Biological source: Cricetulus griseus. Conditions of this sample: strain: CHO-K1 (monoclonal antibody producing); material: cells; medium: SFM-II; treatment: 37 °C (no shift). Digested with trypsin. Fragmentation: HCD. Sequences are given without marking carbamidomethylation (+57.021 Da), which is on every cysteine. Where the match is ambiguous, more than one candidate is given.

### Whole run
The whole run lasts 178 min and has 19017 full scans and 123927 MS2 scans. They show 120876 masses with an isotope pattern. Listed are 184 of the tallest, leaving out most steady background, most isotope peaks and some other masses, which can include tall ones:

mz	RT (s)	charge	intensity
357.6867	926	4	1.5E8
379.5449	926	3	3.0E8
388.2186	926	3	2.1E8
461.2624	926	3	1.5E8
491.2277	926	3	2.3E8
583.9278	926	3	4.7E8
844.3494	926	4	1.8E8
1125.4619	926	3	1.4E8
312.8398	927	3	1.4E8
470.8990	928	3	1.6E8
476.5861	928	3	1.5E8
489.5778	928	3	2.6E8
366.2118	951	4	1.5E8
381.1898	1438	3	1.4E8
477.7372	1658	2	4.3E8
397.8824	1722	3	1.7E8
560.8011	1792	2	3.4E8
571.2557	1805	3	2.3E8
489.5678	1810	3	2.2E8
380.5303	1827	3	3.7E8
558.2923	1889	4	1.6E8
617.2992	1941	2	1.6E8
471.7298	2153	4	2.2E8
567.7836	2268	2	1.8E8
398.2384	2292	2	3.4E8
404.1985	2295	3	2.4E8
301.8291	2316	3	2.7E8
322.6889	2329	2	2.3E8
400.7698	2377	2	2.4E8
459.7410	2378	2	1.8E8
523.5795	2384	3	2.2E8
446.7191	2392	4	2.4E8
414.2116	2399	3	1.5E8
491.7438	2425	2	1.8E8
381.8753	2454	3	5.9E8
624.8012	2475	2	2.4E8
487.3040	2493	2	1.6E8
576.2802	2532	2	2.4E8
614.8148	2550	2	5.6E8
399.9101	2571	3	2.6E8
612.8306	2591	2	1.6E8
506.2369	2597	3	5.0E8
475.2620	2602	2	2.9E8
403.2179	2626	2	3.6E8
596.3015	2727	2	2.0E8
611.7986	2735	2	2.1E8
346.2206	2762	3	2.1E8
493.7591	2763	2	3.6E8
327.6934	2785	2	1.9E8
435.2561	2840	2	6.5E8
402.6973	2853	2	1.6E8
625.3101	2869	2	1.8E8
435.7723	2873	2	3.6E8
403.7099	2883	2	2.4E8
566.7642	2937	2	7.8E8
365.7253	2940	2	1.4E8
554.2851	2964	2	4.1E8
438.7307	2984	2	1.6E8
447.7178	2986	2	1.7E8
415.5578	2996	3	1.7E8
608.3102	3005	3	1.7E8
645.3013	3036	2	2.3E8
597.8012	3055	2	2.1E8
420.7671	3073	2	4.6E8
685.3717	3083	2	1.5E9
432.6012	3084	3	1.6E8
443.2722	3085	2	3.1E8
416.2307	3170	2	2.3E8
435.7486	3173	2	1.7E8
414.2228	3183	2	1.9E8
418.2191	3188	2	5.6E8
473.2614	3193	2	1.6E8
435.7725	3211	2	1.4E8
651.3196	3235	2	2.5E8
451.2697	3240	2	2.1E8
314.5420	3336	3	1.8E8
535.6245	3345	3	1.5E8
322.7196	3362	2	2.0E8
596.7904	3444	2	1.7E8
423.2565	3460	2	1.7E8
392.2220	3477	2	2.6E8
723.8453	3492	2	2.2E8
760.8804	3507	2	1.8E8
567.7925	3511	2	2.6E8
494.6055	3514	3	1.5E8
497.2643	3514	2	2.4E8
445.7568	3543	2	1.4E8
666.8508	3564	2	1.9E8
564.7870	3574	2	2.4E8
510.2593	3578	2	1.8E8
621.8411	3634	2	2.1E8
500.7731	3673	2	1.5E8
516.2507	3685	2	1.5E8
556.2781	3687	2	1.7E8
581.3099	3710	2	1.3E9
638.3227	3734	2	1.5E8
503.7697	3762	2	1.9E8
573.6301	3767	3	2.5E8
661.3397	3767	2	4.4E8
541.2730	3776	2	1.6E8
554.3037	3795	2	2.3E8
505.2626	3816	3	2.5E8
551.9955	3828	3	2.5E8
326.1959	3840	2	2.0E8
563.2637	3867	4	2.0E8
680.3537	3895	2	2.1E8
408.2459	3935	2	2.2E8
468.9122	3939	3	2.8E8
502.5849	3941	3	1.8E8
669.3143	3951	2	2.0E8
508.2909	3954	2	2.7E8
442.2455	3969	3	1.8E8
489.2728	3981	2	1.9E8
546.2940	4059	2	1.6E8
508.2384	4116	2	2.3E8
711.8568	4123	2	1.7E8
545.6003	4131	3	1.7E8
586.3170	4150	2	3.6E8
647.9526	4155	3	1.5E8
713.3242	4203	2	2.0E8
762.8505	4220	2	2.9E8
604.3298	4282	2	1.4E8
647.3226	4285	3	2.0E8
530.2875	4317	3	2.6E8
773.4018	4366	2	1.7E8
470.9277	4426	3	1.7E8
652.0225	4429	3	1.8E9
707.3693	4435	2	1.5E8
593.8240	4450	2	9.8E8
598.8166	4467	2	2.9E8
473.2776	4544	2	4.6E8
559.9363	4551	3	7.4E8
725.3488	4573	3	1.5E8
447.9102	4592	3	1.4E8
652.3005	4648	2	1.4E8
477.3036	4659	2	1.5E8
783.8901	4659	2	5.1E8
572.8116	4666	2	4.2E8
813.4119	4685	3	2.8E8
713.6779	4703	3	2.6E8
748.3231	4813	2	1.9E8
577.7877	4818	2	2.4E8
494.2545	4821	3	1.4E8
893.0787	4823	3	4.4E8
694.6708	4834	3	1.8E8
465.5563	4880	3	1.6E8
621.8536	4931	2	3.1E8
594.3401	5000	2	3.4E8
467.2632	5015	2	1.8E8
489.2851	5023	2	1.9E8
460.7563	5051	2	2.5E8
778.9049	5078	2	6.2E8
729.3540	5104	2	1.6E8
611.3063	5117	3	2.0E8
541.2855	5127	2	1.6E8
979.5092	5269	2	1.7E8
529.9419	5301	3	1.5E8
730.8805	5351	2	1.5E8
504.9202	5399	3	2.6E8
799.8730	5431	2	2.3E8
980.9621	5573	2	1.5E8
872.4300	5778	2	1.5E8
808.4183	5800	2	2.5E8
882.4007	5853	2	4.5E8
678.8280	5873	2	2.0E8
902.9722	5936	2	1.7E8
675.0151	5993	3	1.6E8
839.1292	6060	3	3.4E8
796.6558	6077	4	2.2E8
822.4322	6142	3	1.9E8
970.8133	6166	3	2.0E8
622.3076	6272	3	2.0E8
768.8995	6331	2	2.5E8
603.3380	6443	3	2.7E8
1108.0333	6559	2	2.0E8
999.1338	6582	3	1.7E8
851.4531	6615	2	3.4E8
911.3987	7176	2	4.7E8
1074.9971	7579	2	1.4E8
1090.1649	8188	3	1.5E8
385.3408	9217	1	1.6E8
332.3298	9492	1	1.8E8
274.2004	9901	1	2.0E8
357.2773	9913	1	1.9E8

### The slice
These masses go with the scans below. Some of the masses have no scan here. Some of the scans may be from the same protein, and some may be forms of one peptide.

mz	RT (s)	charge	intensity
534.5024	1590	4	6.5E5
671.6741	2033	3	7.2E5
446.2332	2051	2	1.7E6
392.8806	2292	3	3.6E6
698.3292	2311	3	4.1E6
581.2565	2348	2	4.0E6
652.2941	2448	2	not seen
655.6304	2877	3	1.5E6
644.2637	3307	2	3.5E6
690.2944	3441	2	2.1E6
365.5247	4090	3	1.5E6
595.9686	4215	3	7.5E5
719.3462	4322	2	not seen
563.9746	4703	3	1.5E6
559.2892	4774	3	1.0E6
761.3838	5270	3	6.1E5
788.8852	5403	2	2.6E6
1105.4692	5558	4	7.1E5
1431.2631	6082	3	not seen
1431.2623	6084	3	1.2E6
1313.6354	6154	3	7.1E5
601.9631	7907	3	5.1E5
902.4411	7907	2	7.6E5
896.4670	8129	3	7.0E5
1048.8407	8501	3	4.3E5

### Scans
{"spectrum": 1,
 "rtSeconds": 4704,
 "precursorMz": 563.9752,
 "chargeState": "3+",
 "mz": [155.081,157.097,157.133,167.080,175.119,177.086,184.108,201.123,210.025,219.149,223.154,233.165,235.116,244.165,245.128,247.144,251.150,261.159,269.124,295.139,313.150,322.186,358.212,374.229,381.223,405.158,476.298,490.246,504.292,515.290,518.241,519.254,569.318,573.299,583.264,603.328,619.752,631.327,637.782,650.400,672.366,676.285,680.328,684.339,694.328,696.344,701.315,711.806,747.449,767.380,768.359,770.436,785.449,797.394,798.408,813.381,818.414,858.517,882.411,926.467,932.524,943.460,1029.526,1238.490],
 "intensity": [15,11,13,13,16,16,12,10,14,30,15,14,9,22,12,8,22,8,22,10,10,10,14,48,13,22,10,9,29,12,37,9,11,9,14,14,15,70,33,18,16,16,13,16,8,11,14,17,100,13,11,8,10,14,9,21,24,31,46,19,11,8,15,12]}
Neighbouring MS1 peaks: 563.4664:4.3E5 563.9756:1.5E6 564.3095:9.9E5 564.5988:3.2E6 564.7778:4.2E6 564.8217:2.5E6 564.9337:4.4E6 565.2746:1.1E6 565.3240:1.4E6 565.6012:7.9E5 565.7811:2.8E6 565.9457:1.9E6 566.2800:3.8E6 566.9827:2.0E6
Sequence: CPFILPSQPGLVHPK
Confidence: firm, 99%
Other possibilities: -
From: Delta(24)-sterol reductase (Dhcr24, A0A8C2N0T1)
What each peak is: 244.165 is y(2); 295.139 is internal-PSQ-H2O; 313.150 is internal-PSQ; 358.212 is internal-PFI; 374.229 is y(7)(2+); 381.223 is y(3); 405.158 is b(3); 490.246 is a(4); 504.292 is internal-PGLVH; 518.241 is b(4); 603.328 is a(5); 631.327 is b(5); 650.400 is y(6); 747.449 is y(7); 797.394 is b(7)-H2O; 943.460 is b(8)

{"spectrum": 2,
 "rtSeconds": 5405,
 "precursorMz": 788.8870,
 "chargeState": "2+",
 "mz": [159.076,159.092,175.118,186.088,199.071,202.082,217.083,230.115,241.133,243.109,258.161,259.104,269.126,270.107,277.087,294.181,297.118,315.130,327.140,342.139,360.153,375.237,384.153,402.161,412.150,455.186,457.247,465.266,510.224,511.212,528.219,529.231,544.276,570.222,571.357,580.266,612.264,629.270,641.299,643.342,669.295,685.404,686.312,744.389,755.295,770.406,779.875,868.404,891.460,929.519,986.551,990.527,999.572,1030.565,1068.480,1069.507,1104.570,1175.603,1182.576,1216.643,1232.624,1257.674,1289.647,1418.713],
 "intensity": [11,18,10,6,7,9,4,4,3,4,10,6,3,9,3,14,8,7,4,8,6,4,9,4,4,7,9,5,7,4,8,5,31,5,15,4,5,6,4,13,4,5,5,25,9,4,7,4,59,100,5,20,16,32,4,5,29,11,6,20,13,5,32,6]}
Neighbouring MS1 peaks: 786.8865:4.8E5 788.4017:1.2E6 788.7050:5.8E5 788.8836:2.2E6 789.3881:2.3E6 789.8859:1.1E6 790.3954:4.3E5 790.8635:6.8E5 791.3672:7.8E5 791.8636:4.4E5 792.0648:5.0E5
Sequence: ASEGGANVFTVSYFK
Confidence: firm, 99%
Other possibilities: -
From: Aspartate--tRNA ligase, cytoplasmic (Dars1, A0A8C2N5R4)
What each peak is: 159.076 is b(2); 186.088 is internal-AN; 199.071 is internal-SE-H2O; 217.083 is internal-SE; 243.109 is internal-GAN; 270.107 is b(3)-H2O; 294.181 is y(2); 315.130 is internal-EGGA; 384.153 is b(5)-H2O; 402.161 is b(5); 455.186 is b(6)-H2O; 457.247 is y(3); 544.276 is y(4); 570.222 is b(7)-NH3; 643.342 is y(5); 686.312 is b(8); 744.389 is y(6); 779.875 is p-H2O(2+); 891.460 is y(7); 990.527 is y(8); 1104.570 is y(9); 1175.603 is y(10); 1232.624 is y(11); 1289.647 is y(12); 1418.713 is y(13)

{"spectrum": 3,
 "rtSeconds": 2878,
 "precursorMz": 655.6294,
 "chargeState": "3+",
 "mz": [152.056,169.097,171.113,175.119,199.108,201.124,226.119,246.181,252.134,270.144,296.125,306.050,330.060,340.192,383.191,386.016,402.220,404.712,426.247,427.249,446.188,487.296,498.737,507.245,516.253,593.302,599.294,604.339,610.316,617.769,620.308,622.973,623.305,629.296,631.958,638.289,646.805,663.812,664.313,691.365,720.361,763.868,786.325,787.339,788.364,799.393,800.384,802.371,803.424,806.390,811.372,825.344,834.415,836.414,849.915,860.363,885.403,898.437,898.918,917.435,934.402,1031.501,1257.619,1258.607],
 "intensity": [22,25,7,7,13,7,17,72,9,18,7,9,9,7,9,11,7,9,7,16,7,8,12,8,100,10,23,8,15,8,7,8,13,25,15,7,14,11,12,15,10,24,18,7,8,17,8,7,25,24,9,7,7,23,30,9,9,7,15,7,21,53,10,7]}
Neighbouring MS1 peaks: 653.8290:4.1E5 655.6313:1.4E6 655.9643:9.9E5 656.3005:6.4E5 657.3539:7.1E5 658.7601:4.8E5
Sequence: APTASLS(+79.97)PEPQDSKDDVK
Confidence: firm, 98%
Other possibilities: -
From: Scaffold attachment factor B1 isoform X2 (Safb, A0A9J7FZ43)
What each peak is: 169.097 is b(2); 171.113 is internal-PT-CO; 199.108 is internal-PT; 201.124 is internal-SL; 226.119 is internal-PQ; 246.181 is y(2); 252.134 is b(3)-H2O; 270.144 is b(3); 446.188 is internal-DSKD; 507.245 is y(9)-H2O(2+); 516.253 is y(9)(2+); 604.339 is y(5); 610.316 is b(7)-H3PO4; 620.308 is y(11)-H2O(2+); 622.973 is p-H3PO4(3+); 623.305 is p-H3PO4(3+) 13C; 629.296 is y(11)(2+); 631.958 is y(17)(3+); 663.812 is y(12)-H3PO4(2+); 664.313 is y(12)-H3PO4(2+) 13C; 691.365 is y(6); 720.361 is y(13)-H3PO4(2+); 763.868 is y(14)-H3PO4(2+); 787.339 is b(8)-H2O; 788.364 is y(7)-H2O; 799.393 is y(15)-H3PO4(2+); 806.390 is y(7); 811.372 is b(16)-H3PO4(2+); 836.414 is b(9)-H3PO4; 849.915 is y(16)-H3PO4(2+); 860.363 is b(16)(2+); 898.437 is y(17)-H3PO4(2+); 898.918 is y(16)(2+); 917.435 is y(8)-NH3; 934.402 is b(9); 1031.501 is y(9); 1257.619 is y(11)

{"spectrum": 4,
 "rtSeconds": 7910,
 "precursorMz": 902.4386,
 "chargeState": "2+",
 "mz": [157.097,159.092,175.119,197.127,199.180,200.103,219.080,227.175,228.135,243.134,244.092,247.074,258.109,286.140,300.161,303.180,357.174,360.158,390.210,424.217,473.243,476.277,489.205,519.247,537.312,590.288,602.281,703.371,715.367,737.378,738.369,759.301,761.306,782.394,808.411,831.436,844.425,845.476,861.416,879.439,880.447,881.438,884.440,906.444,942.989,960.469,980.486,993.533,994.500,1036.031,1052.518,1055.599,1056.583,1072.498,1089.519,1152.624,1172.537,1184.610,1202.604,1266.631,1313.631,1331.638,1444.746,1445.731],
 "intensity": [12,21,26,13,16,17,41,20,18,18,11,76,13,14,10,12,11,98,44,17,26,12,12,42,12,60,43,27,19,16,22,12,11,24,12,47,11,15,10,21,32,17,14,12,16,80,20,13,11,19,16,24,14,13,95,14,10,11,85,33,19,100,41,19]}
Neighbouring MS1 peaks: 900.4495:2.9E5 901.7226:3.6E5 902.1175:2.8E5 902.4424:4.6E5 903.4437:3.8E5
Sequence: DMLLELEEQLAESQR
Confidence: firm, 99%
Other possibilities: -
From: Leucine-rich repeat flightless-interacting protein 1 isoform X16 (Lrrfip1, A0A9J7K4B1)
What each peak is: 175.119 is y(1); 199.180 is internal-LL-CO; 219.080 is a(2); 227.175 is internal-LL; 243.134 is internal-LE; 247.074 is b(2); 258.109 is internal-EQ; 303.180 is y(2); 360.158 is b(3); 390.210 is y(3); 473.243 is b(4); 519.247 is y(4); 590.288 is y(5); 602.281 is b(5); 703.371 is y(6); 715.367 is b(6); 831.436 is y(7); 844.425 is b(7); 960.469 is y(8); 1072.498 is y(9)-NH3; 1089.519 is y(9); 1184.610 is y(10)-H2O; 1202.604 is y(10); 1313.631 is y(11)-H2O; 1331.638 is y(11); 1444.746 is y(12)

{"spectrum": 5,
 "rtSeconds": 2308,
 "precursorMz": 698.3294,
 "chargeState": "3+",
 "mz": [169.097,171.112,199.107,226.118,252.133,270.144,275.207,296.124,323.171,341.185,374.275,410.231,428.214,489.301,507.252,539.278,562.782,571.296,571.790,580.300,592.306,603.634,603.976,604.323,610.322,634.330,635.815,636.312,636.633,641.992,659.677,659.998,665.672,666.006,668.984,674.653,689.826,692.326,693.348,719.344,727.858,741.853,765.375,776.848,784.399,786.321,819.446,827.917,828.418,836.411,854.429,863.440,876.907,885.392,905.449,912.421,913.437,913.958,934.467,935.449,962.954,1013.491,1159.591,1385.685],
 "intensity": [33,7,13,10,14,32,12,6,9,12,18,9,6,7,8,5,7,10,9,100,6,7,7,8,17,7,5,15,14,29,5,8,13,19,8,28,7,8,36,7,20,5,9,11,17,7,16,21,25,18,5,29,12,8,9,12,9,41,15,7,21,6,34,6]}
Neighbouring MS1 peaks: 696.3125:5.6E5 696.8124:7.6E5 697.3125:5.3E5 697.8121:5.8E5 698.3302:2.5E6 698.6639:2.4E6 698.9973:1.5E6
Compared with scan 3, this peptide measures about 128.10 Da heavier. Recurring here: that scan's b(2) and b(3). Moved by the same mass, divided by the ion's charge: scan 3's y(2) to 374.275 (y(3) here), y(6) to 819.446 (y(7) here), y(9) to 1159.591 (y(10) here), y(9)(2+) to 580.300 (y(10)(2+) here), y(11)(2+) to 693.348 (y(12)(2+) here).
Sequence: APTASLS(+79.97)PEPQDSKDDVKK
Confidence: firm, 99%
Other possibilities: -
From: Scaffold attachment factor B1 isoform X2 (Safb, A0A9J7FZ43)
What each peak is: 169.097 is b(2); 171.112 is internal-PT-CO; 199.107 is internal-PT; 226.118 is internal-PQ; 252.133 is b(3)-H2O; 270.144 is b(3); 275.207 is y(2); 323.171 is b(4)-H2O; 341.185 is b(4); 374.275 is y(3); 410.231 is y(7)(2+); 428.214 is b(5); 489.301 is y(4); 571.296 is y(10)-H2O(2+); 571.790 is y(10)-NH3(2+); 580.300 is y(10)(2+); 604.323 is y(5); 610.322 is b(7)-H3PO4; 635.815 is y(11)-H2O(2+); 636.312 is y(11)-NH3(2+); 665.672 is p-H3PO4(3+); 666.006 is p-H3PO4(3+) 13C; 674.653 is y(18)(3+); 692.326 is p-H2O(3+); 693.348 is y(12)(2+); 727.858 is y(13)-H3PO4(2+); 776.848 is y(13)(2+); 784.399 is y(14)-H3PO4(2+); 819.446 is y(7); 827.917 is y(15)-H3PO4(2+); 828.418 is y(15)-H3PO4(2+) 13C; 836.411 is b(9)-H3PO4; 863.440 is y(16)-H3PO4(2+); 876.907 is y(15)(2+); 912.421 is y(16)(2+); 913.958 is y(17)-H3PO4(2+); 962.954 is y(17)(2+); 1159.591 is y(10); 1385.685 is y(12)

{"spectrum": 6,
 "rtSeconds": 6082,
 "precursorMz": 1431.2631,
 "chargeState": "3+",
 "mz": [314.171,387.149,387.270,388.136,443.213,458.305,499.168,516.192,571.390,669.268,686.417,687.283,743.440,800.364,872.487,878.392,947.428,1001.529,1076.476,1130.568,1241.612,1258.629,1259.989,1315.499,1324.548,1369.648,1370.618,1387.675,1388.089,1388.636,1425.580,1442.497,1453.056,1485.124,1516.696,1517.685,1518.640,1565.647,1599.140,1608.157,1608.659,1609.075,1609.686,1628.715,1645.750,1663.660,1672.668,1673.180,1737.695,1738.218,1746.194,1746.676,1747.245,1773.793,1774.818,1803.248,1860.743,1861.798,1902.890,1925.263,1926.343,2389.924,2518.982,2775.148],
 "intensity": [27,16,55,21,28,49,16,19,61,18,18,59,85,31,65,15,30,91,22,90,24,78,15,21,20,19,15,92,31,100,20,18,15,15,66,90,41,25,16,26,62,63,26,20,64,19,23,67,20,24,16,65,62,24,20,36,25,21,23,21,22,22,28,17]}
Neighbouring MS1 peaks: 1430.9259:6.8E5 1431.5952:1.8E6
Sequence: LAEEEDLFESCGHPEEEEEEEQ(+0.98)EEEQEEEGDLALVR
Confidence: tentative, 50%
Other possibilities: -
From: Scaffold attachment factor B1 isoform X2 (Safb, A0A9J7FZ43), if the peptide is right
What each peak is: 314.171 is b(3); 387.149 is internal-EEQ; 387.270 is y(3); 388.136 is internal-EEE; 443.213 is b(4); 458.305 is y(4); 516.192 is internal-EEEQ; 571.390 is y(5); 669.268 is b(6)-H2O; 686.417 is y(6); 687.283 is b(6); 743.440 is y(7); 800.364 is b(7); 872.487 is y(8); 947.428 is b(8); 1001.529 is y(9); 1076.476 is b(9); 1130.568 is y(10); 1241.612 is y(11)-NH3; 1258.629 is y(11); 1315.499 is b(22)-NH3(2+); 1369.648 is y(12)-H2O; 1370.618 is y(12)-NH3; 1387.675 is y(12); 1388.089 is y(23)(2+); 1425.580 is p-NH3(3+); 1453.056 is b(24)(2+); 1485.124 is y(25)(2+); 1516.696 is y(13); 1608.659 is y(27)(2+); 1628.715 is y(14)-NH3; 1645.750 is y(14); 1673.180 is y(28)(2+); 1737.695 is y(29)-H2O(2+); 1738.218 is y(29)-NH3(2+); 1746.676 is y(29)(2+); 1774.818 is y(15); 1803.248 is y(30)(2+); 1860.743 is y(31)(2+); 1925.263 is y(32)(2+); 2775.148 is y(23)

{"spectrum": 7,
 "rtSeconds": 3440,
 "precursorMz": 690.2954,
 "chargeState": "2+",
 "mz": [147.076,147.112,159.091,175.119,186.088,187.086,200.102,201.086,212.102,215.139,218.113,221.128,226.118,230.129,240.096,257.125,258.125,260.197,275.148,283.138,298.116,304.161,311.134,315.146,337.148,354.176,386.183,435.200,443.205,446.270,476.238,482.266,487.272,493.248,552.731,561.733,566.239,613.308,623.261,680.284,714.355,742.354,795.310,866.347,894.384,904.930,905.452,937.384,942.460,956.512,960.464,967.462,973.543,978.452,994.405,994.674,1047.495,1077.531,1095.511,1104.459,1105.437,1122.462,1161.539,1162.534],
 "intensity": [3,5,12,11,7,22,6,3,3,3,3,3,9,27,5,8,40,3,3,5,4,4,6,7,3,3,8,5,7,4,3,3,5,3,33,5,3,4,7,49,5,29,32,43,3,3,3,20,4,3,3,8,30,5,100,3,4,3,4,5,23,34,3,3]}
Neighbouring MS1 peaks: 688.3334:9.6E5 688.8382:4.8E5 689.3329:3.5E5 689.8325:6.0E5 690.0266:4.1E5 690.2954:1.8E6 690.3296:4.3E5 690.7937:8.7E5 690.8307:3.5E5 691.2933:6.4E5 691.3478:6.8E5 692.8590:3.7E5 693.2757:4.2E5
Sequence: AWQGAADGGMMER
Confidence: firm, 99%
Other possibilities: -
From: Scaffold attachment factor B1 isoform X2 (Safb, A0A9J7FZ43)
What each peak is: 159.091 is Imm-W; 175.119 is y(1); 186.088 is internal-QG; 200.102 is internal-GAA; 230.129 is a(2); 257.125 is internal-QGA; 258.125 is b(2); 304.161 is y(2); 315.146 is internal-WQ; 386.183 is b(3); 435.200 is y(3); 443.205 is b(4); 552.731 is y(11)-H2O(2+); 561.733 is y(11)(2+); 566.239 is y(4); 623.261 is y(5); 680.284 is y(6); 795.310 is y(7); 866.347 is y(8); 937.384 is y(9); 994.405 is y(10); 1104.459 is y(11)-H2O; 1105.437 is y(11)-NH3; 1122.462 is y(11)

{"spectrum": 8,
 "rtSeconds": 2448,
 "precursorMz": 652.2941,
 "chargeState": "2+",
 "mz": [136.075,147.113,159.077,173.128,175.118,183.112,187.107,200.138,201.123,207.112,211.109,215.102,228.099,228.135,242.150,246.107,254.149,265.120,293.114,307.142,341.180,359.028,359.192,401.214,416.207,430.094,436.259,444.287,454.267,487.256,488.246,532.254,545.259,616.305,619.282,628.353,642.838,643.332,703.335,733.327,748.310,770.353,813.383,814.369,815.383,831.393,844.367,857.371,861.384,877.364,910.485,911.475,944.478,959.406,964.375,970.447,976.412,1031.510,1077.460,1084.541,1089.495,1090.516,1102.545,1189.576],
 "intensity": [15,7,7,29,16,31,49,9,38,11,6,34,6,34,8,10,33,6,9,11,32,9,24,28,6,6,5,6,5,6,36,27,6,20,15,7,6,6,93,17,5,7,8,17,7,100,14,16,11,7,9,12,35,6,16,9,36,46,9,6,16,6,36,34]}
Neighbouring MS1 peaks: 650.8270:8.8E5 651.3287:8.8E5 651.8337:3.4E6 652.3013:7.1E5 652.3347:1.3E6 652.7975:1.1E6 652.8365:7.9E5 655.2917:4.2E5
Sequence: DVLDQNSPQCK
Confidence: good, 90%
Other possibilities: -
From: Leucine-rich repeat flightless-interacting protein 1 isoform X16 (Lrrfip1, A0A9J7K4B1)
What each peak is: 147.113 is y(1); 187.107 is a(2); 215.102 is b(2); 307.142 is y(2); 532.254 is y(4); 619.282 is y(5); 733.327 is y(6); 844.367 is y(7)-NH3; 861.384 is y(7); 976.412 is y(8); 1089.495 is y(9)

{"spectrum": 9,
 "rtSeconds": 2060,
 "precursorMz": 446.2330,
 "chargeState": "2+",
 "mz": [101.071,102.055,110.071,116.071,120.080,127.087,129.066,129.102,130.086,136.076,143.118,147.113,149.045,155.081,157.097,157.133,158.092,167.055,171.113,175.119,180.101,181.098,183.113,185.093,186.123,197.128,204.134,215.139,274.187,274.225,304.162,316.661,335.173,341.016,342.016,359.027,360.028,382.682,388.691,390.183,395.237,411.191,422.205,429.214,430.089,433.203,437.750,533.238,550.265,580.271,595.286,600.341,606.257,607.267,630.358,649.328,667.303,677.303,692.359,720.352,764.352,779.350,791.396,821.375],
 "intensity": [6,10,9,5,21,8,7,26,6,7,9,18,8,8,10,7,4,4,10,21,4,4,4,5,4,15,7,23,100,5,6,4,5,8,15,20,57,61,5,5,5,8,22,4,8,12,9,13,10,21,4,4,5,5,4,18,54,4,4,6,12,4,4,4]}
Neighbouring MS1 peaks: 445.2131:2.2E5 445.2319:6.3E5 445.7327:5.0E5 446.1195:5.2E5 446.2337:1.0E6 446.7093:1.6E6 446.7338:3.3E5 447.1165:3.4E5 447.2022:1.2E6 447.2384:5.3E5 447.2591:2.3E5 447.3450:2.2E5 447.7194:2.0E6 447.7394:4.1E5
Sequence: EIVQSMGK
Confidence: firm, 99%
Other possibilities: -
From: Leucine-rich repeat flightless-interacting protein 1 isoform X16 (Lrrfip1, A0A9J7K4B1)
What each peak is: 101.071 is Imm-Q; 102.055 is a(1); 129.102 is y(1)-H2O; 130.086 is y(1)-NH3; 147.113 is y(1); 186.123 is y(2)-H2O; 204.134 is y(2); 215.139 is a(2); 316.661 is y(6)-NH3(2+); 335.173 is y(3); 422.205 is y(4); 533.238 is y(5)-NH3; 550.265 is y(5); 649.328 is y(6)

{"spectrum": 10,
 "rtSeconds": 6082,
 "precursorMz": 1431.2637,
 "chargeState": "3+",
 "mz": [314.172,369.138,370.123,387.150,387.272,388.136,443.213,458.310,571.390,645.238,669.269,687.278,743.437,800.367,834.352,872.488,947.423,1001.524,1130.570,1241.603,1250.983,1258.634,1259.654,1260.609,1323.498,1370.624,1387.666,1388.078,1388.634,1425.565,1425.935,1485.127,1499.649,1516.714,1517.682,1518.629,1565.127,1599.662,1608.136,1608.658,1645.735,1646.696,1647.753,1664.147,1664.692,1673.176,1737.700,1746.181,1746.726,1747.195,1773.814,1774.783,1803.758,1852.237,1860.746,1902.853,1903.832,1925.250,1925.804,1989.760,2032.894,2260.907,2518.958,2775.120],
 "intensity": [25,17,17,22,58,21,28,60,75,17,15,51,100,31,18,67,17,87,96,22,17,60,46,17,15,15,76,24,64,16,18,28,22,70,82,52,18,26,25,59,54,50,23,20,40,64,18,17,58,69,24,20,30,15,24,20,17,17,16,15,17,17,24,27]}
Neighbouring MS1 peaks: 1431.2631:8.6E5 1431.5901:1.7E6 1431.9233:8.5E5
Sequence: LAEEEDLFESCGHPEEEEEEEQ(+0.98)EEEQEEEGDLALVR
Confidence: tentative, 55%
Other possibilities: -
From: Scaffold attachment factor B1 isoform X2 (Safb, A0A9J7FZ43), if the peptide is right
What each peak is: 314.172 is b(3); 369.138 is internal-EEQ-H2O; 370.123 is internal-EEE-H2O; 387.150 is internal-EEQ; 387.272 is y(3); 388.136 is internal-EEE; 443.213 is b(4); 458.310 is y(4); 571.390 is y(5); 669.269 is b(6)-H2O; 687.278 is b(6); 743.437 is y(7); 800.367 is b(7); 872.488 is y(8); 947.423 is b(8); 1001.524 is y(9); 1130.570 is y(10); 1241.603 is y(11)-NH3; 1258.634 is y(11); 1370.624 is y(12)-NH3; 1387.666 is y(12); 1388.078 is y(23)(2+); 1425.565 is p-NH3(3+); 1485.127 is y(25)(2+); 1516.714 is y(13); 1565.127 is y(26)(2+); 1599.662 is y(27)-H2O(2+); 1608.658 is y(27)(2+); 1645.735 is y(14); 1664.147 is y(28)-H2O(2+); 1673.176 is y(28)(2+); 1737.700 is y(29)-H2O(2+); 1746.726 is y(29)(2+); 1774.783 is y(15); 1852.237 is y(31)-NH3(2+); 1860.746 is y(31)(2+); 1903.832 is y(16); 1925.250 is y(32)(2+); 2032.894 is y(17); 2775.120 is y(23)

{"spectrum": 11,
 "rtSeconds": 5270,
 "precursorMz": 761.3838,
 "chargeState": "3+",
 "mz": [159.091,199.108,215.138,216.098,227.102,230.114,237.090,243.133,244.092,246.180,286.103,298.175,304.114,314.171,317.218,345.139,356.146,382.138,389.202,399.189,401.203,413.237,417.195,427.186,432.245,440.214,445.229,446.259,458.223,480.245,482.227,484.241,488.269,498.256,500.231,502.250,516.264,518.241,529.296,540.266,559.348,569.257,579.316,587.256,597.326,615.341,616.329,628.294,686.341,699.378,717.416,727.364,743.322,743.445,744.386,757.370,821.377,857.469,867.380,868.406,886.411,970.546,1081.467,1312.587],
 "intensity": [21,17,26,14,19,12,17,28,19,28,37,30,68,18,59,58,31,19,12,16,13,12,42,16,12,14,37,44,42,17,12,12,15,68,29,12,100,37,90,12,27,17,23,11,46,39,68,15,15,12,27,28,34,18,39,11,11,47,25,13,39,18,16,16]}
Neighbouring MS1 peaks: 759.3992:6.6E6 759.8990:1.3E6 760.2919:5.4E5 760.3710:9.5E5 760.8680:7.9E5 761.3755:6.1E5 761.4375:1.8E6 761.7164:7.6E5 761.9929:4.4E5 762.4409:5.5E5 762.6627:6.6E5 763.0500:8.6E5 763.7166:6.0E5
Sequence: ELSQEVAEPEEALIQSPPTSK
Confidence: firm, 99%
Other possibilities: -
From: Leucine-rich repeat flightless-interacting protein 1 isoform X16 (Lrrfip1, A0A9J7K4B1)
What each peak is: 215.138 is a(2); 243.133 is b(2); 314.171 is internal-EAL; 345.139 is internal-SQE; 356.146 is internal-EPE; 432.245 is y(4); 440.214 is b(4)-H2O; 458.223 is b(4); 529.296 is y(5); 540.266 is internal-PEEAL; 569.257 is b(5)-H2O; 616.329 is y(6); 727.364 is y(7)-NH3; 744.386 is y(7); 757.370 is b(7); 857.469 is y(8); 868.406 is b(8)-H2O; 886.411 is b(8); 970.546 is y(9); 1312.587 is b(12)

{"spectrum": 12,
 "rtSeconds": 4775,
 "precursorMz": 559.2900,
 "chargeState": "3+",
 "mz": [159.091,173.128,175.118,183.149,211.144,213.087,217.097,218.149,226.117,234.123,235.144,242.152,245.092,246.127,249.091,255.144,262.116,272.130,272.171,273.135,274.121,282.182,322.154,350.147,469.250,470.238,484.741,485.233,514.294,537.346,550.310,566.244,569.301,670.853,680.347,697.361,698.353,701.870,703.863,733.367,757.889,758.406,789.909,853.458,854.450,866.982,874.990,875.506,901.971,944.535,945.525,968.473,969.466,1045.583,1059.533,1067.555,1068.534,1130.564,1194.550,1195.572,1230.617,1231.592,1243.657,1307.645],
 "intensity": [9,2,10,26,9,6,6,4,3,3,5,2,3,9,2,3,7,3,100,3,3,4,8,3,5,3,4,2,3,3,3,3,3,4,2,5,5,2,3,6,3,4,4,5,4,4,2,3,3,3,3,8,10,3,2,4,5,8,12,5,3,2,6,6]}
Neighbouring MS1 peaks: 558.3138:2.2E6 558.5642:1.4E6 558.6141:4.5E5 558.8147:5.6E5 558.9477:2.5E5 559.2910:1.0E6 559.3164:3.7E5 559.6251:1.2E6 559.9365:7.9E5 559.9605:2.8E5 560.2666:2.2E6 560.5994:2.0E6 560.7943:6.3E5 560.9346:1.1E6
Sequence: PLAVRPFYTM(+15.99)PDPR
Confidence: firm, 99%
Other possibilities: -
From: Aspartate--tRNA ligase, cytoplasmic (Dars1, A0A8C2N5R4)
What each peak is: 175.118 is y(1); 183.149 is a(2); 211.144 is b(2); 213.087 is internal-PD; 249.091 is internal-TM(+15.99); 255.144 is y(2)-NH3; 272.171 is y(2); 282.182 is b(3); 514.294 is b(9)-H2O(2+); 537.346 is b(5); 733.367 is y(12)(2+); 789.909 is y(13)(2+); 944.535 is b(8); 1045.583 is b(9)

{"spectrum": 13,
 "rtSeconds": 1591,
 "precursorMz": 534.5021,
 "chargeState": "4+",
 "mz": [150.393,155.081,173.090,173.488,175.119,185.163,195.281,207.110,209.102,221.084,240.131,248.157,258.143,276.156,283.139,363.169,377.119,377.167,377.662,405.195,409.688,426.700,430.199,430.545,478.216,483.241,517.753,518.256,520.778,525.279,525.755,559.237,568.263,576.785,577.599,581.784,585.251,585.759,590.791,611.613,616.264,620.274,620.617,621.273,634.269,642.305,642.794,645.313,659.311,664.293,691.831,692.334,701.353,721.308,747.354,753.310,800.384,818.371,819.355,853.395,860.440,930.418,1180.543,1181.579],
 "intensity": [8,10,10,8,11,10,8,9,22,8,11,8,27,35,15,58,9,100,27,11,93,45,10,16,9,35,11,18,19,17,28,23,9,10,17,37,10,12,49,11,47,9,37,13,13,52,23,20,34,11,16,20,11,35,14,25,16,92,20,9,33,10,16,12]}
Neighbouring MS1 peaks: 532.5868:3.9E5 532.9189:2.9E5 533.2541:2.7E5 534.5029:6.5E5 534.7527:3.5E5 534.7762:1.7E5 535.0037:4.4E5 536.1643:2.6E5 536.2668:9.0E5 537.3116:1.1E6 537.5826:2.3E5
Sequence: RGSEEGHVLSQHPGQMEEK
Confidence: firm, 99%
Other possibilities: -
From: Leucine-rich repeat flightless-interacting protein 1 isoform X16 (Lrrfip1, A0A9J7K4B1)
What each peak is: 155.081 is internal-PG; 258.143 is y(2)-H2O; 276.156 is y(2); 283.139 is internal-PGQ; 377.167 is b(7)(2+); 405.195 is y(3); 409.688 is y(7)(2+); 426.700 is b(8)(2+); 430.199 is b(4); 478.216 is y(8)(2+); 483.241 is b(9)(2+); 517.753 is b(10)-H2O(2+); 518.256 is b(10)-NH3(2+); 559.237 is b(5); 577.599 is b(16)(3+); 581.784 is b(11)-H2O(2+); 585.759 is y(10)(2+); 590.791 is b(11)(2+); 616.264 is b(6); 620.617 is b(17)(3+); 642.305 is y(11)(2+); 659.311 is b(12)(2+); 664.293 is y(5); 691.831 is y(12)(2+); 692.334 is y(12)(2+) 13C; 721.308 is y(6); 753.310 is b(7); 800.384 is b(15)(2+); 818.371 is y(7); 853.395 is y(15)(2+); 930.418 is b(17)(2+); 1180.543 is b(11)

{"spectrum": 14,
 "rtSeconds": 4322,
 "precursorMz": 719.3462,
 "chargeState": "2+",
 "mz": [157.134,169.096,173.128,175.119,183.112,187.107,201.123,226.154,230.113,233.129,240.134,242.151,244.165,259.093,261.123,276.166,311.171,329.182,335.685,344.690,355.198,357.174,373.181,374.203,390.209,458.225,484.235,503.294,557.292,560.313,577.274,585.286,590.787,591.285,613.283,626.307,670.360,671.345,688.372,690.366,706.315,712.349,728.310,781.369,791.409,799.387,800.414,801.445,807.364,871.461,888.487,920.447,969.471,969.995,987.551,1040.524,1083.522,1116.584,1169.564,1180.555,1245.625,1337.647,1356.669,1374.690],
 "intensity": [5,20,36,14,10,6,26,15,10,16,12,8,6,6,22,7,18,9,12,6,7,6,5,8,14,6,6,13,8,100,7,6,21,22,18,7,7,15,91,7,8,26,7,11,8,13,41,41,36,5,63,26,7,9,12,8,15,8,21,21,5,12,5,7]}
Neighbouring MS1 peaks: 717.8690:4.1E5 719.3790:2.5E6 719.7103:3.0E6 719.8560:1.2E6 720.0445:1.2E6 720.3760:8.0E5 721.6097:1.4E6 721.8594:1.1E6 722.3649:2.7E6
Sequence: VSAPYITEECLR
Confidence: good, 90%
Other possibilities: -
From: Ubiquitin-protein ligase E3C (Ube3c, A0A8C2LZX2)
What each peak is: 169.096 is b(2)-H2O; 175.119 is y(1); 187.107 is b(2); 240.134 is b(3)-H2O; 355.198 is b(4); 577.274 is y(4); 590.787 is y(9)(2+); 591.285 is y(9)(2+) 13C; 626.307 is y(10)(2+); 706.315 is y(5); 807.364 is y(6); 920.447 is y(7); 1083.522 is y(8); 1180.555 is y(9)
Probable co-eluting peptide: VTQLDPKEEEVSLQGINTR (3+), giving 201.123 is b(2); 276.166 is y(2); 329.182 is b(3); 390.209 is y(3); 503.294 is y(4); 557.292 is b(5); 560.313 is y(5); 688.372 is y(6); 888.487 is y(8); 987.551 is y(9); 1040.524 is b(9); 1169.564 is b(10); 1374.690 is y(12)

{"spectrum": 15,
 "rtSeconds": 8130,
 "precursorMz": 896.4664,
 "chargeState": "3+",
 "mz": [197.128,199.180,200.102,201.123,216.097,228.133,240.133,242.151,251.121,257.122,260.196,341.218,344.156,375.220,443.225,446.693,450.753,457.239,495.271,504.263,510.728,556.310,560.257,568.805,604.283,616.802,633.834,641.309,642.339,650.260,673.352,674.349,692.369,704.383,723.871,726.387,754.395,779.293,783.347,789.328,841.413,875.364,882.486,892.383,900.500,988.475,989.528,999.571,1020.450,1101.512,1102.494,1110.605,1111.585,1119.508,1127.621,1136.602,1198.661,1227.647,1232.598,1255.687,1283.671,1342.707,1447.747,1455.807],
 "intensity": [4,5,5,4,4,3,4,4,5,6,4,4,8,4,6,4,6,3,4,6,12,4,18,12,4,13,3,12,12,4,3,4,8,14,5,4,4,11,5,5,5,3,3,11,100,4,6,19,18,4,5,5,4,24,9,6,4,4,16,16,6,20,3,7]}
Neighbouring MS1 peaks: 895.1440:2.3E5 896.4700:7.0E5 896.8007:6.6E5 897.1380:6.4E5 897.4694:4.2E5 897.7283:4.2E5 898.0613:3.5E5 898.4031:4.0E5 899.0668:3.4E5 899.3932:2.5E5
Sequence: MFDQQEIQVLISGAQVPVSLEDLK
Confidence: firm, 99%
Other possibilities: -
From: Ubiquitin-protein ligase E3C (Ube3c, A0A8C2LZX2)
What each peak is: 197.128 is internal-VP; 200.102 is internal-AQ; 201.123 is internal-IS; 216.097 is internal-SGA; 228.133 is internal-QV; 242.151 is internal-IQ; 251.121 is a(2); 257.122 is internal-QQ; 260.196 is y(2); 341.218 is internal-IQV; 344.156 is internal-SGAQ; 375.220 is y(3); 450.753 is y(8)(2+); 504.263 is y(4); 641.309 is internal-PVSLED; 650.260 is b(5); 704.383 is y(6); 779.293 is b(6); 875.364 is b(7)-NH3; 882.486 is y(8)-H2O; 892.383 is b(7); 900.500 is y(8); 999.571 is y(9); 1020.450 is b(8); 1101.512 is b(9)-H2O; 1102.494 is b(9)-NH3; 1110.605 is y(10)-NH3; 1119.508 is b(9); 1127.621 is y(10); 1198.661 is y(11); 1232.598 is b(10); 1255.687 is y(12); 1342.707 is y(13); 1455.807 is y(14)

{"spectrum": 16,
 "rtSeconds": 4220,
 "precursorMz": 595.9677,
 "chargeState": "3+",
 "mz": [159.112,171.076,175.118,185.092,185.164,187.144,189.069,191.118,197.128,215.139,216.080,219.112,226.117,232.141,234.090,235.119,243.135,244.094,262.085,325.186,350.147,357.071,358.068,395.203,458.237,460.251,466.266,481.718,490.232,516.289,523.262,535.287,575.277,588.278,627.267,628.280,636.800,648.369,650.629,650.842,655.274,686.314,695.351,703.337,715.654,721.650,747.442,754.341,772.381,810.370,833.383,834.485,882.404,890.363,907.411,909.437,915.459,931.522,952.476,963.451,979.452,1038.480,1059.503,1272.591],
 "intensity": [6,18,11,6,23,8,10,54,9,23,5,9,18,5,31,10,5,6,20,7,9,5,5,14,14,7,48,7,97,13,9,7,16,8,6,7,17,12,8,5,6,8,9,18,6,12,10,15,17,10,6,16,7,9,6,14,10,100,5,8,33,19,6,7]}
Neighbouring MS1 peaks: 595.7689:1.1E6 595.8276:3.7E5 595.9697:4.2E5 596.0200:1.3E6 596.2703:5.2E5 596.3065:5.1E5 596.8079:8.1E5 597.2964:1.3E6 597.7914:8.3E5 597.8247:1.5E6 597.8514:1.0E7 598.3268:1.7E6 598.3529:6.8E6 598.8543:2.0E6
Sequence: ELNELKDQIQDVEGR
Confidence: good, 90%
Other possibilities: -
From: Leucine-rich repeat flightless-interacting protein 1 isoform X16 (Lrrfip1, A0A9J7K4B1)
What each peak is: 175.118 is y(1); 215.139 is a(2); 232.141 is y(2); 243.135 is b(2); 460.251 is y(4); 575.277 is y(5); 650.842 is y(11)(2+); 686.314 is y(6)-NH3; 703.337 is y(6); 772.381 is y(13)(2+); 952.476 is b(8)-H2O; 1059.503 is y(9)
Probable co-eluting peptide: AFPDHFTYEPHEVDATQGYR (4+), giving 219.112 is b(2); 395.203 is y(3); 523.262 is y(4); 810.370 is y(7); 909.437 is y(8); 1038.480 is y(9); 1272.591 is y(11)

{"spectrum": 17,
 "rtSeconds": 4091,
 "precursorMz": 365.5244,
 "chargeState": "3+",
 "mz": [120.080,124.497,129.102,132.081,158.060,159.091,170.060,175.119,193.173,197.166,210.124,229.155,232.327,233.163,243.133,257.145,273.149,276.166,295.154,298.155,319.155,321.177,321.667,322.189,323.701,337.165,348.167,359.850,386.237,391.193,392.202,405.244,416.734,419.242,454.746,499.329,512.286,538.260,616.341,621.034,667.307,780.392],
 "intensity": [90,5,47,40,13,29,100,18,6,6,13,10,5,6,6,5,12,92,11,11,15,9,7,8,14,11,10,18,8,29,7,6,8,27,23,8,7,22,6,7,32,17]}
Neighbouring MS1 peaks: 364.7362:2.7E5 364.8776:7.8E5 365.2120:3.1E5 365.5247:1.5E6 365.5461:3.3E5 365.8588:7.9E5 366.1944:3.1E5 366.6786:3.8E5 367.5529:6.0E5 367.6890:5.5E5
Sequence: WKLEFDTR
Confidence: firm, 99%
Other possibilities: -
From: NADH dehydrogenase [ubiquinone] iron-sulfur protein 4, mitochondrial (Ndufs4, A0A8C2N0L0)
What each peak is: 120.080 is Imm-F; 159.091 is Imm-W; 175.119 is y(1); 243.133 is internal-LE; 276.166 is y(2); 298.155 is b(2)-NH3; 359.850 is p-NH3(3+); 391.193 is y(3); 454.746 is y(7)(2+); 538.260 is y(4); 667.307 is y(5); 780.392 is y(6)

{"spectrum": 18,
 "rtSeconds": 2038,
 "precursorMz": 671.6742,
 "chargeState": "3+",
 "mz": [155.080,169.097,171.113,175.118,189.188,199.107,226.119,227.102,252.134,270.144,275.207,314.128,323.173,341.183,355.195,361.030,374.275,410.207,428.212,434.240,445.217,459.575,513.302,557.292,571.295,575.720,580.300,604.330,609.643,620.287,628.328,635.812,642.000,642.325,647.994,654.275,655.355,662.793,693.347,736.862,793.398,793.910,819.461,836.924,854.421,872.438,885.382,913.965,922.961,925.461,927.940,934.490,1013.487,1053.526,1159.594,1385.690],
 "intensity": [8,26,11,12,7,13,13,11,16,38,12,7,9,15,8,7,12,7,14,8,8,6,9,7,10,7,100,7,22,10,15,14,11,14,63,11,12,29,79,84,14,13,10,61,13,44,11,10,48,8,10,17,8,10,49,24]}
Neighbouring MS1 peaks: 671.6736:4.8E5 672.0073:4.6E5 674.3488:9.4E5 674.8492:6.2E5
Relative to scan 5, the neutral mass is about 79.97 Da lighter. Shared peaks include that scan's y(2), y(3), y(5), y(7), y(10), y(10)(2+), y(12) and y(12)(2+). Moved by the same mass, divided by the ion's charge: that scan's y(13)(2+) to 736.862, y(15)(2+) to 836.924, y(16)(2+) to 872.438, y(17)(2+) to 922.961, y(18)(3+) to 647.994.
Sequence: APTASLSPEPQDSKDDVKK
Confidence: firm, 99%
Other possibilities: -
From: Scaffold attachment factor B1 isoform X2 (Safb, A0A9J7FZ43)
What each peak is: 169.097 is b(2); 171.113 is internal-PT-CO; 199.107 is internal-PT; 226.119 is internal-PQ; 227.102 is internal-PE; 252.134 is b(3)-H2O; 270.144 is b(3); 275.207 is y(2); 323.173 is b(4)-H2O; 341.183 is b(4); 374.275 is y(3); 410.207 is b(5)-H2O; 428.212 is b(5); 557.292 is internal-PTASLS; 571.295 is y(10)-H2O(2+); 580.300 is y(10)(2+); 604.330 is y(5); 628.328 is b(7); 635.812 is y(11)-H2O(2+); 647.994 is y(18)(3+); 654.275 is internal-PEPQDS; 693.347 is y(12)(2+); 736.862 is y(13)(2+); 793.398 is y(14)(2+); 819.461 is y(7); 836.924 is y(15)(2+); 854.421 is b(9); 872.438 is y(16)(2+); 913.965 is y(17)-H2O(2+); 922.961 is y(17)(2+); 934.490 is y(8); 1159.594 is y(10); 1385.690 is y(12)

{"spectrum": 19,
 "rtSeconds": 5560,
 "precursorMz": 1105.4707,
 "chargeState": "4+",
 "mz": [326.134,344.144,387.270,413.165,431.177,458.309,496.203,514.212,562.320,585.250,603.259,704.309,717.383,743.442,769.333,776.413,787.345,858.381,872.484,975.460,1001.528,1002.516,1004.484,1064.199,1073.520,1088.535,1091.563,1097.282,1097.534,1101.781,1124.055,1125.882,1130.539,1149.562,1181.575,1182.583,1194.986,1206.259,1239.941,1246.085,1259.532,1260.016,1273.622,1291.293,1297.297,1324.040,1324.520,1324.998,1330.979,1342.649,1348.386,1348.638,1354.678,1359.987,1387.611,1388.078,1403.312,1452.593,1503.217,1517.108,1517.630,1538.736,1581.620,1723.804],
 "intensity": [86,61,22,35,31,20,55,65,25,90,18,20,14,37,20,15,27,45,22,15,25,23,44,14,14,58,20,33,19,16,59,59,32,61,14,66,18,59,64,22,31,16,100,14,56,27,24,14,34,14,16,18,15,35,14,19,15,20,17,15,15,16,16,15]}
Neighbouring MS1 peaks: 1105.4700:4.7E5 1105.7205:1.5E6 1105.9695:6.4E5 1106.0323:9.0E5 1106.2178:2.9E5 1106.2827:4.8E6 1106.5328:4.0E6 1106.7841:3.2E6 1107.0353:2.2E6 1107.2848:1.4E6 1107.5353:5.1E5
Sequence: KLAEEEDLFESCGHPEEEEEEEQEEEQEEEGDLALVR
Confidence: tentative, 60%
Other possibilities: -
From: Scaffold attachment factor B1 isoform X2 (Safb, A0A9J7FZ43), if the peptide is right
What each peak is: 387.270 is y(3); 458.309 is y(4); 743.442 is y(7); 872.484 is y(8); 1001.528 is y(9)

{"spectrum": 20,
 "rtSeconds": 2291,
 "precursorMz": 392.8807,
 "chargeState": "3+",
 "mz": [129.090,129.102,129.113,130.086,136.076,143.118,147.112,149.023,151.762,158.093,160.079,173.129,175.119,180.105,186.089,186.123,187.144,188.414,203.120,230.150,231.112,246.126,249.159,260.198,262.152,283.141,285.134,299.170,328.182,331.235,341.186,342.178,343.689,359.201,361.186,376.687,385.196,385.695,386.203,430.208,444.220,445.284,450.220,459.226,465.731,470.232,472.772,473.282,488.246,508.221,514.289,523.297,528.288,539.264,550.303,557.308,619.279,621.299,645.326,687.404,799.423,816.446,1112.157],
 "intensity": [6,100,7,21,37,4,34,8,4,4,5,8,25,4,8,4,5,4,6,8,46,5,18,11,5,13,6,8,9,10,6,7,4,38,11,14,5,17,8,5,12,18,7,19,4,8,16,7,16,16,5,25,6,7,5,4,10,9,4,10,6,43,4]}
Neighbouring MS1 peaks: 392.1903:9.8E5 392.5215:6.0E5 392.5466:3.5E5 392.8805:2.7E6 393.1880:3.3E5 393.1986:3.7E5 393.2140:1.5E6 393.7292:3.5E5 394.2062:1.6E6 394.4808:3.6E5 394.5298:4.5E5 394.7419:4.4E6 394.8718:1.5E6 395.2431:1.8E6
Sequence: MTKEELNALK
Confidence: firm, 99%
Other possibilities: -
From: Leucine-rich repeat flightless-interacting protein 1 isoform X16 (Lrrfip1, A0A9J7K4B1)
What each peak is: 129.102 is y(1)-H2O; 130.086 is y(1)-NH3; 147.112 is y(1); 260.198 is y(2); 299.170 is internal-LNA; 331.235 is y(3); 361.186 is b(3); 445.284 is y(4); 450.220 is b(8)-H2O(2+); 459.226 is b(8)(2+); 472.772 is y(8)(2+); 514.289 is y(9)-H2O(2+); 523.297 is y(9)(2+); 619.279 is b(5); 687.404 is y(6); 799.423 is y(7)-NH3; 816.446 is y(7)

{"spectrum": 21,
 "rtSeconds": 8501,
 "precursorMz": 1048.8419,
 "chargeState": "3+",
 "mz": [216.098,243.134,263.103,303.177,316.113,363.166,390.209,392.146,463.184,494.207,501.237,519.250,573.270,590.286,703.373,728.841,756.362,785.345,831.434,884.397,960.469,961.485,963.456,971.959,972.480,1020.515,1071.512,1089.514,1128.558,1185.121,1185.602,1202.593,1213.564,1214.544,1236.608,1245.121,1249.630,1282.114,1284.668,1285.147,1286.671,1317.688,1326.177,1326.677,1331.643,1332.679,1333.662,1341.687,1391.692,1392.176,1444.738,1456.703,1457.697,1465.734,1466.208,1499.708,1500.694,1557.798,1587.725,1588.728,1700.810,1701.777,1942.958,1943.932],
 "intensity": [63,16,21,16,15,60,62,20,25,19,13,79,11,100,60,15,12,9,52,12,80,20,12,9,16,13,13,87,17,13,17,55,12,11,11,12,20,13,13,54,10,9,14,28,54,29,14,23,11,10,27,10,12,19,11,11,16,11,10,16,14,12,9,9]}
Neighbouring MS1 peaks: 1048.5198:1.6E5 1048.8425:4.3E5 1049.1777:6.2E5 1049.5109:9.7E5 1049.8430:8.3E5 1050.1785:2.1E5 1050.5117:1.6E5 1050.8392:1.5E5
Against scan 4, the neutral mass is about 1340.64 Da heavier. Shared peaks include scan 4's y(5), y(6), y(7), y(8), y(9), y(10), y(11) and y(12). Moved by the same mass: scan 4's b(2) to 1587.725 (b(13) here), b(3) to 1700.810 (b(14) here), b(5) to 1942.958 (b(16) here).
Sequence: TNFMYQVDTLKDMLLELEEQLAESQR
Confidence: firm, 99%
Other possibilities: -
From: Leucine-rich repeat flightless-interacting protein 1 isoform X16 (Lrrfip1, A0A9J7K4B1)
What each peak is: 216.098 is b(2); 243.134 is internal-LE; 303.177 is y(2); 363.166 is b(3); 390.209 is y(3); 494.207 is b(4); 501.237 is y(4)-H2O; 519.250 is y(4); 573.270 is y(5)-NH3; 590.286 is y(5); 703.373 is y(6); 728.841 is b(12)(2+); 785.345 is b(13)-H2O(2+); 831.434 is y(7); 884.397 is b(7); 960.469 is y(8); 963.456 is b(16)-NH3(2+); 971.959 is b(16)(2+); 1071.512 is y(9)-H2O; 1089.514 is y(9); 1202.593 is y(10); 1213.564 is b(10); 1326.177 is y(22)(2+); 1326.677 is y(22)(2+) 13C; 1331.643 is y(11); 1391.692 is y(23)(2+); 1444.738 is y(12); 1456.703 is b(12); 1457.697 is b(12) 13C; 1557.798 is y(13); 1587.725 is b(13); 1588.728 is b(13) 13C; 1700.810 is b(14); 1942.958 is b(16)

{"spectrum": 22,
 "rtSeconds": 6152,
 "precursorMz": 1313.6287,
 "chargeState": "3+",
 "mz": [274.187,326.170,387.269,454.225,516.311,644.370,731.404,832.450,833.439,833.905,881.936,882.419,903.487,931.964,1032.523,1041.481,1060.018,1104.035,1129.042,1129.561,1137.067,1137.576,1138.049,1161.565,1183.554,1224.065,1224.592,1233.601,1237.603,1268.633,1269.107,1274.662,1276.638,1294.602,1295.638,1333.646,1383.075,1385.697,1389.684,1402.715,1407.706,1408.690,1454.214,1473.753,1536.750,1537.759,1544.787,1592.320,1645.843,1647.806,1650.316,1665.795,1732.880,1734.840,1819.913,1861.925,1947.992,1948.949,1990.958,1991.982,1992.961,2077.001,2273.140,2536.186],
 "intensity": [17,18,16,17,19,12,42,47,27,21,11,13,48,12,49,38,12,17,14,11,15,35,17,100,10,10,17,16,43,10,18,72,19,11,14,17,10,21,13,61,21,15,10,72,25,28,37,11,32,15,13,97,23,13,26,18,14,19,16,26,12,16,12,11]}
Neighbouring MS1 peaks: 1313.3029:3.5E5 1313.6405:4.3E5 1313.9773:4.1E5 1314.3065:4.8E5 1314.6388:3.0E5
Sequence: LAGGGPGMDREPVGLEEPVEQSSTAAQLEEATSQELVR as its M+1 isotope
Confidence: fair, 75%
Other possibilities: LAGGGPGMDREPVGLEEPVEQ(+0.98)SSTAAQLEEATSQELVR (speculative, 15%)
A deamidated peptide is hard to tell from a heavier isotope of the unmodified one.
From: a variant or close relative of Scaffold attachment factor B1 isoform X2 (Safb, A0A9J7FZ43)
What each peak is, taking the likeliest candidate: 274.187 is y(2); 326.170 is internal-EPV; 387.269 is y(3); 516.311 is y(4); 644.370 is y(5); 731.404 is y(6); 832.450 is y(7); 881.936 is b(18)(2+); 903.487 is y(8); 1032.523 is y(9); 1041.481 is b(11); 1060.018 is b(21)(2+); 1137.067 is y(21)(2+); 1137.576 is y(21)(2+) 13C; 1138.049 is b(23)-H2O(2+); 1161.565 is y(10); 1224.065 is b(25)-H2O(2+); 1224.592 is b(25)-NH3(2+); 1237.603 is b(13); 1274.662 is y(11); 1294.602 is b(14); 1385.697 is y(12)-NH3; 1389.684 is b(15)-H2O; 1402.715 is y(12); 1407.706 is b(15); 1473.753 is y(13); 1536.750 is b(16); 1537.759 is b(16) 13C; 1544.787 is y(14); 1645.843 is y(15); 1647.806 is b(33)(2+); 1665.795 is b(17); 1732.880 is y(16); 1734.840 is y(32)-NH3(2+); 1819.913 is y(17); 1861.925 is b(19); 1947.992 is y(18); 1990.958 is b(20); 2077.001 is y(19); 2273.140 is y(21); 2536.186 is b(26)

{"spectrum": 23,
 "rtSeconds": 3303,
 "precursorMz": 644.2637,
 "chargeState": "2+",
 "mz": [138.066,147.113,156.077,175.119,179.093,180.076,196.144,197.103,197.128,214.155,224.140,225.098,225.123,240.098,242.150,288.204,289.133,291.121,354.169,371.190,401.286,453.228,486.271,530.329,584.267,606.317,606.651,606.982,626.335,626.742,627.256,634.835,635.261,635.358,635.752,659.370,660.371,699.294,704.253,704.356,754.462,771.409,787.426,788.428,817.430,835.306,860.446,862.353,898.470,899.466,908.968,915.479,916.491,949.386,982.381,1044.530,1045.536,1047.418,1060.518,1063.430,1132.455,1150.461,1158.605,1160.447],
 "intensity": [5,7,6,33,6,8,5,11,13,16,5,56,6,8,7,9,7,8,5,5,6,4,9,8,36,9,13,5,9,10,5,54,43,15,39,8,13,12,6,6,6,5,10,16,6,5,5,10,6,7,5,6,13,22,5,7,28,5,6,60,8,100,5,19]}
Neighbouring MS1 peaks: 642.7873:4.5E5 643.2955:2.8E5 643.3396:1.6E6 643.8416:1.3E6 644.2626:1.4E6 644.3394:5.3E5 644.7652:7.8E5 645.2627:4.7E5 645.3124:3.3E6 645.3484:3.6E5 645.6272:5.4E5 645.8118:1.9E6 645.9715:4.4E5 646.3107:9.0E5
Sequence: HSNSYDMFMR
Confidence: firm, 99%
Other possibilities: -
From: Aspartate--tRNA ligase, cytoplasmic (Dars1, A0A8C2N5R4)
What each peak is: 175.119 is y(1); 197.103 is a(2); 225.098 is b(2); 289.133 is y(2)-NH3; 453.228 is y(3); 584.267 is y(4); 635.261 is p-H2O(2+); 635.752 is p-NH3(2+); 699.294 is y(5); 704.253 is b(6); 835.306 is b(7); 862.353 is y(6); 949.386 is y(7); 982.381 is b(8); 1063.430 is y(8); 1132.455 is y(9)-H2O; 1150.461 is y(9)
Probable co-eluting peptide: QLEQQEEILR (2+), giving 242.150 is b(2); 288.204 is y(2); 371.190 is b(3); 401.286 is y(3); 530.329 is y(4); 659.370 is y(5); 787.426 is y(6); 1044.530 is y(8)

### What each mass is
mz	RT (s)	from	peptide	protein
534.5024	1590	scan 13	RGSEEGHVLSQHPGQMEEK	Lrrfip1
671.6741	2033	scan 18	APTASLSPEPQDSKDDVKK	Safb
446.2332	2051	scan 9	EIVQSMGK	Lrrfip1
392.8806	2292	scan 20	MTKEELNALK	Lrrfip1
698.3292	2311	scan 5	APTASLS(+79.97)PEPQDSKDDVKK	Safb
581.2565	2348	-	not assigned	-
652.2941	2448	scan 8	DVLDQNSPQCK	Lrrfip1
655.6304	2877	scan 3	APTASLS(+79.97)PEPQDSKDDVK	Safb
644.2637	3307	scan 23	HSNSYDMFMR	Dars1
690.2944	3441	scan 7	AWQGAADGGMMER	Safb
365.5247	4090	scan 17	WKLEFDTR	Ndufs4
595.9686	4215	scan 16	ELNELKDQIQDVEGR	Lrrfip1
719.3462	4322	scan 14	VSAPYITEECLR	Ube3c
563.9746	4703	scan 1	CPFILPSQPGLVHPK	Dhcr24
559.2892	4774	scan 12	PLAVRPFYTM(+15.99)PDPR	Dars1
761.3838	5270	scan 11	ELSQEVAEPEEALIQSPPTSK	Lrrfip1
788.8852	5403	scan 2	ASEGGANVFTVSYFK	Dars1
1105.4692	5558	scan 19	KLAEEEDLFESCGHPEEEEEEEQEEEQEEEGDLALVR (uncertain)	Safb, if the peptide is right
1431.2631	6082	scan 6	LAEEEDLFESCGHPEEEEEEEQ(+0.98)EEEQEEEGDLALVR (only a guess)	Safb, if the peptide is right
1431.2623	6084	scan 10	LAEEEDLFESCGHPEEEEEEEQ(+0.98)EEEQEEEGDLALVR (uncertain)	Safb, if the peptide is right
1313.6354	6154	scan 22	LAGGGPGMDREPVGLEEPVEQSSTAAQLEEATSQELVR as its M+1 isotope (uncertain)	a variant or close relative of Safb
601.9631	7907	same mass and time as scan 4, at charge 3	DMLLELEEQLAESQR	Lrrfip1
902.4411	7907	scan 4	DMLLELEEQLAESQR	Lrrfip1
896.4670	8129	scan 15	MFDQQEIQVLISGAQVPVSLEDLK	Ube3c
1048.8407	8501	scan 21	TNFMYQVDTLKDMLLELEEQLAESQR	Lrrfip1

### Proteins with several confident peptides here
- Scans 2, 12 and 23: 3 peptides of Aspartate--tRNA ligase, cytoplasmic (Dars1, A0A8C2N5R4). These scans cover residues 227-241, 395-408 and 412-421 of its 501 residues.
- Scans 3, 5, 7, 18 and 22: 4 peptides of Scaffold attachment factor B1 isoform X2 (Safb, A0A9J7FZ43) or of its close relatives. Scans 6, 10 and 19 may belong here too.
- Scans 4, 8, 9, 11, 13, 16, 20 and 21: 8 peptides of Leucine-rich repeat flightless-interacting protein 1 isoform X16 (Lrrfip1, A0A9J7K4B1). These scans cover residues 136-150, 184-209, 309-318, 336-343, 533-553, 758-768 and 783-801 of its 844 residues.
- Scans 14 and 15: 2 peptides of Ubiquitin-protein ligase E3C (Ube3c, A0A8C2LZX2). These scans cover residues 386-397 and 954-977 of its 1083 residues.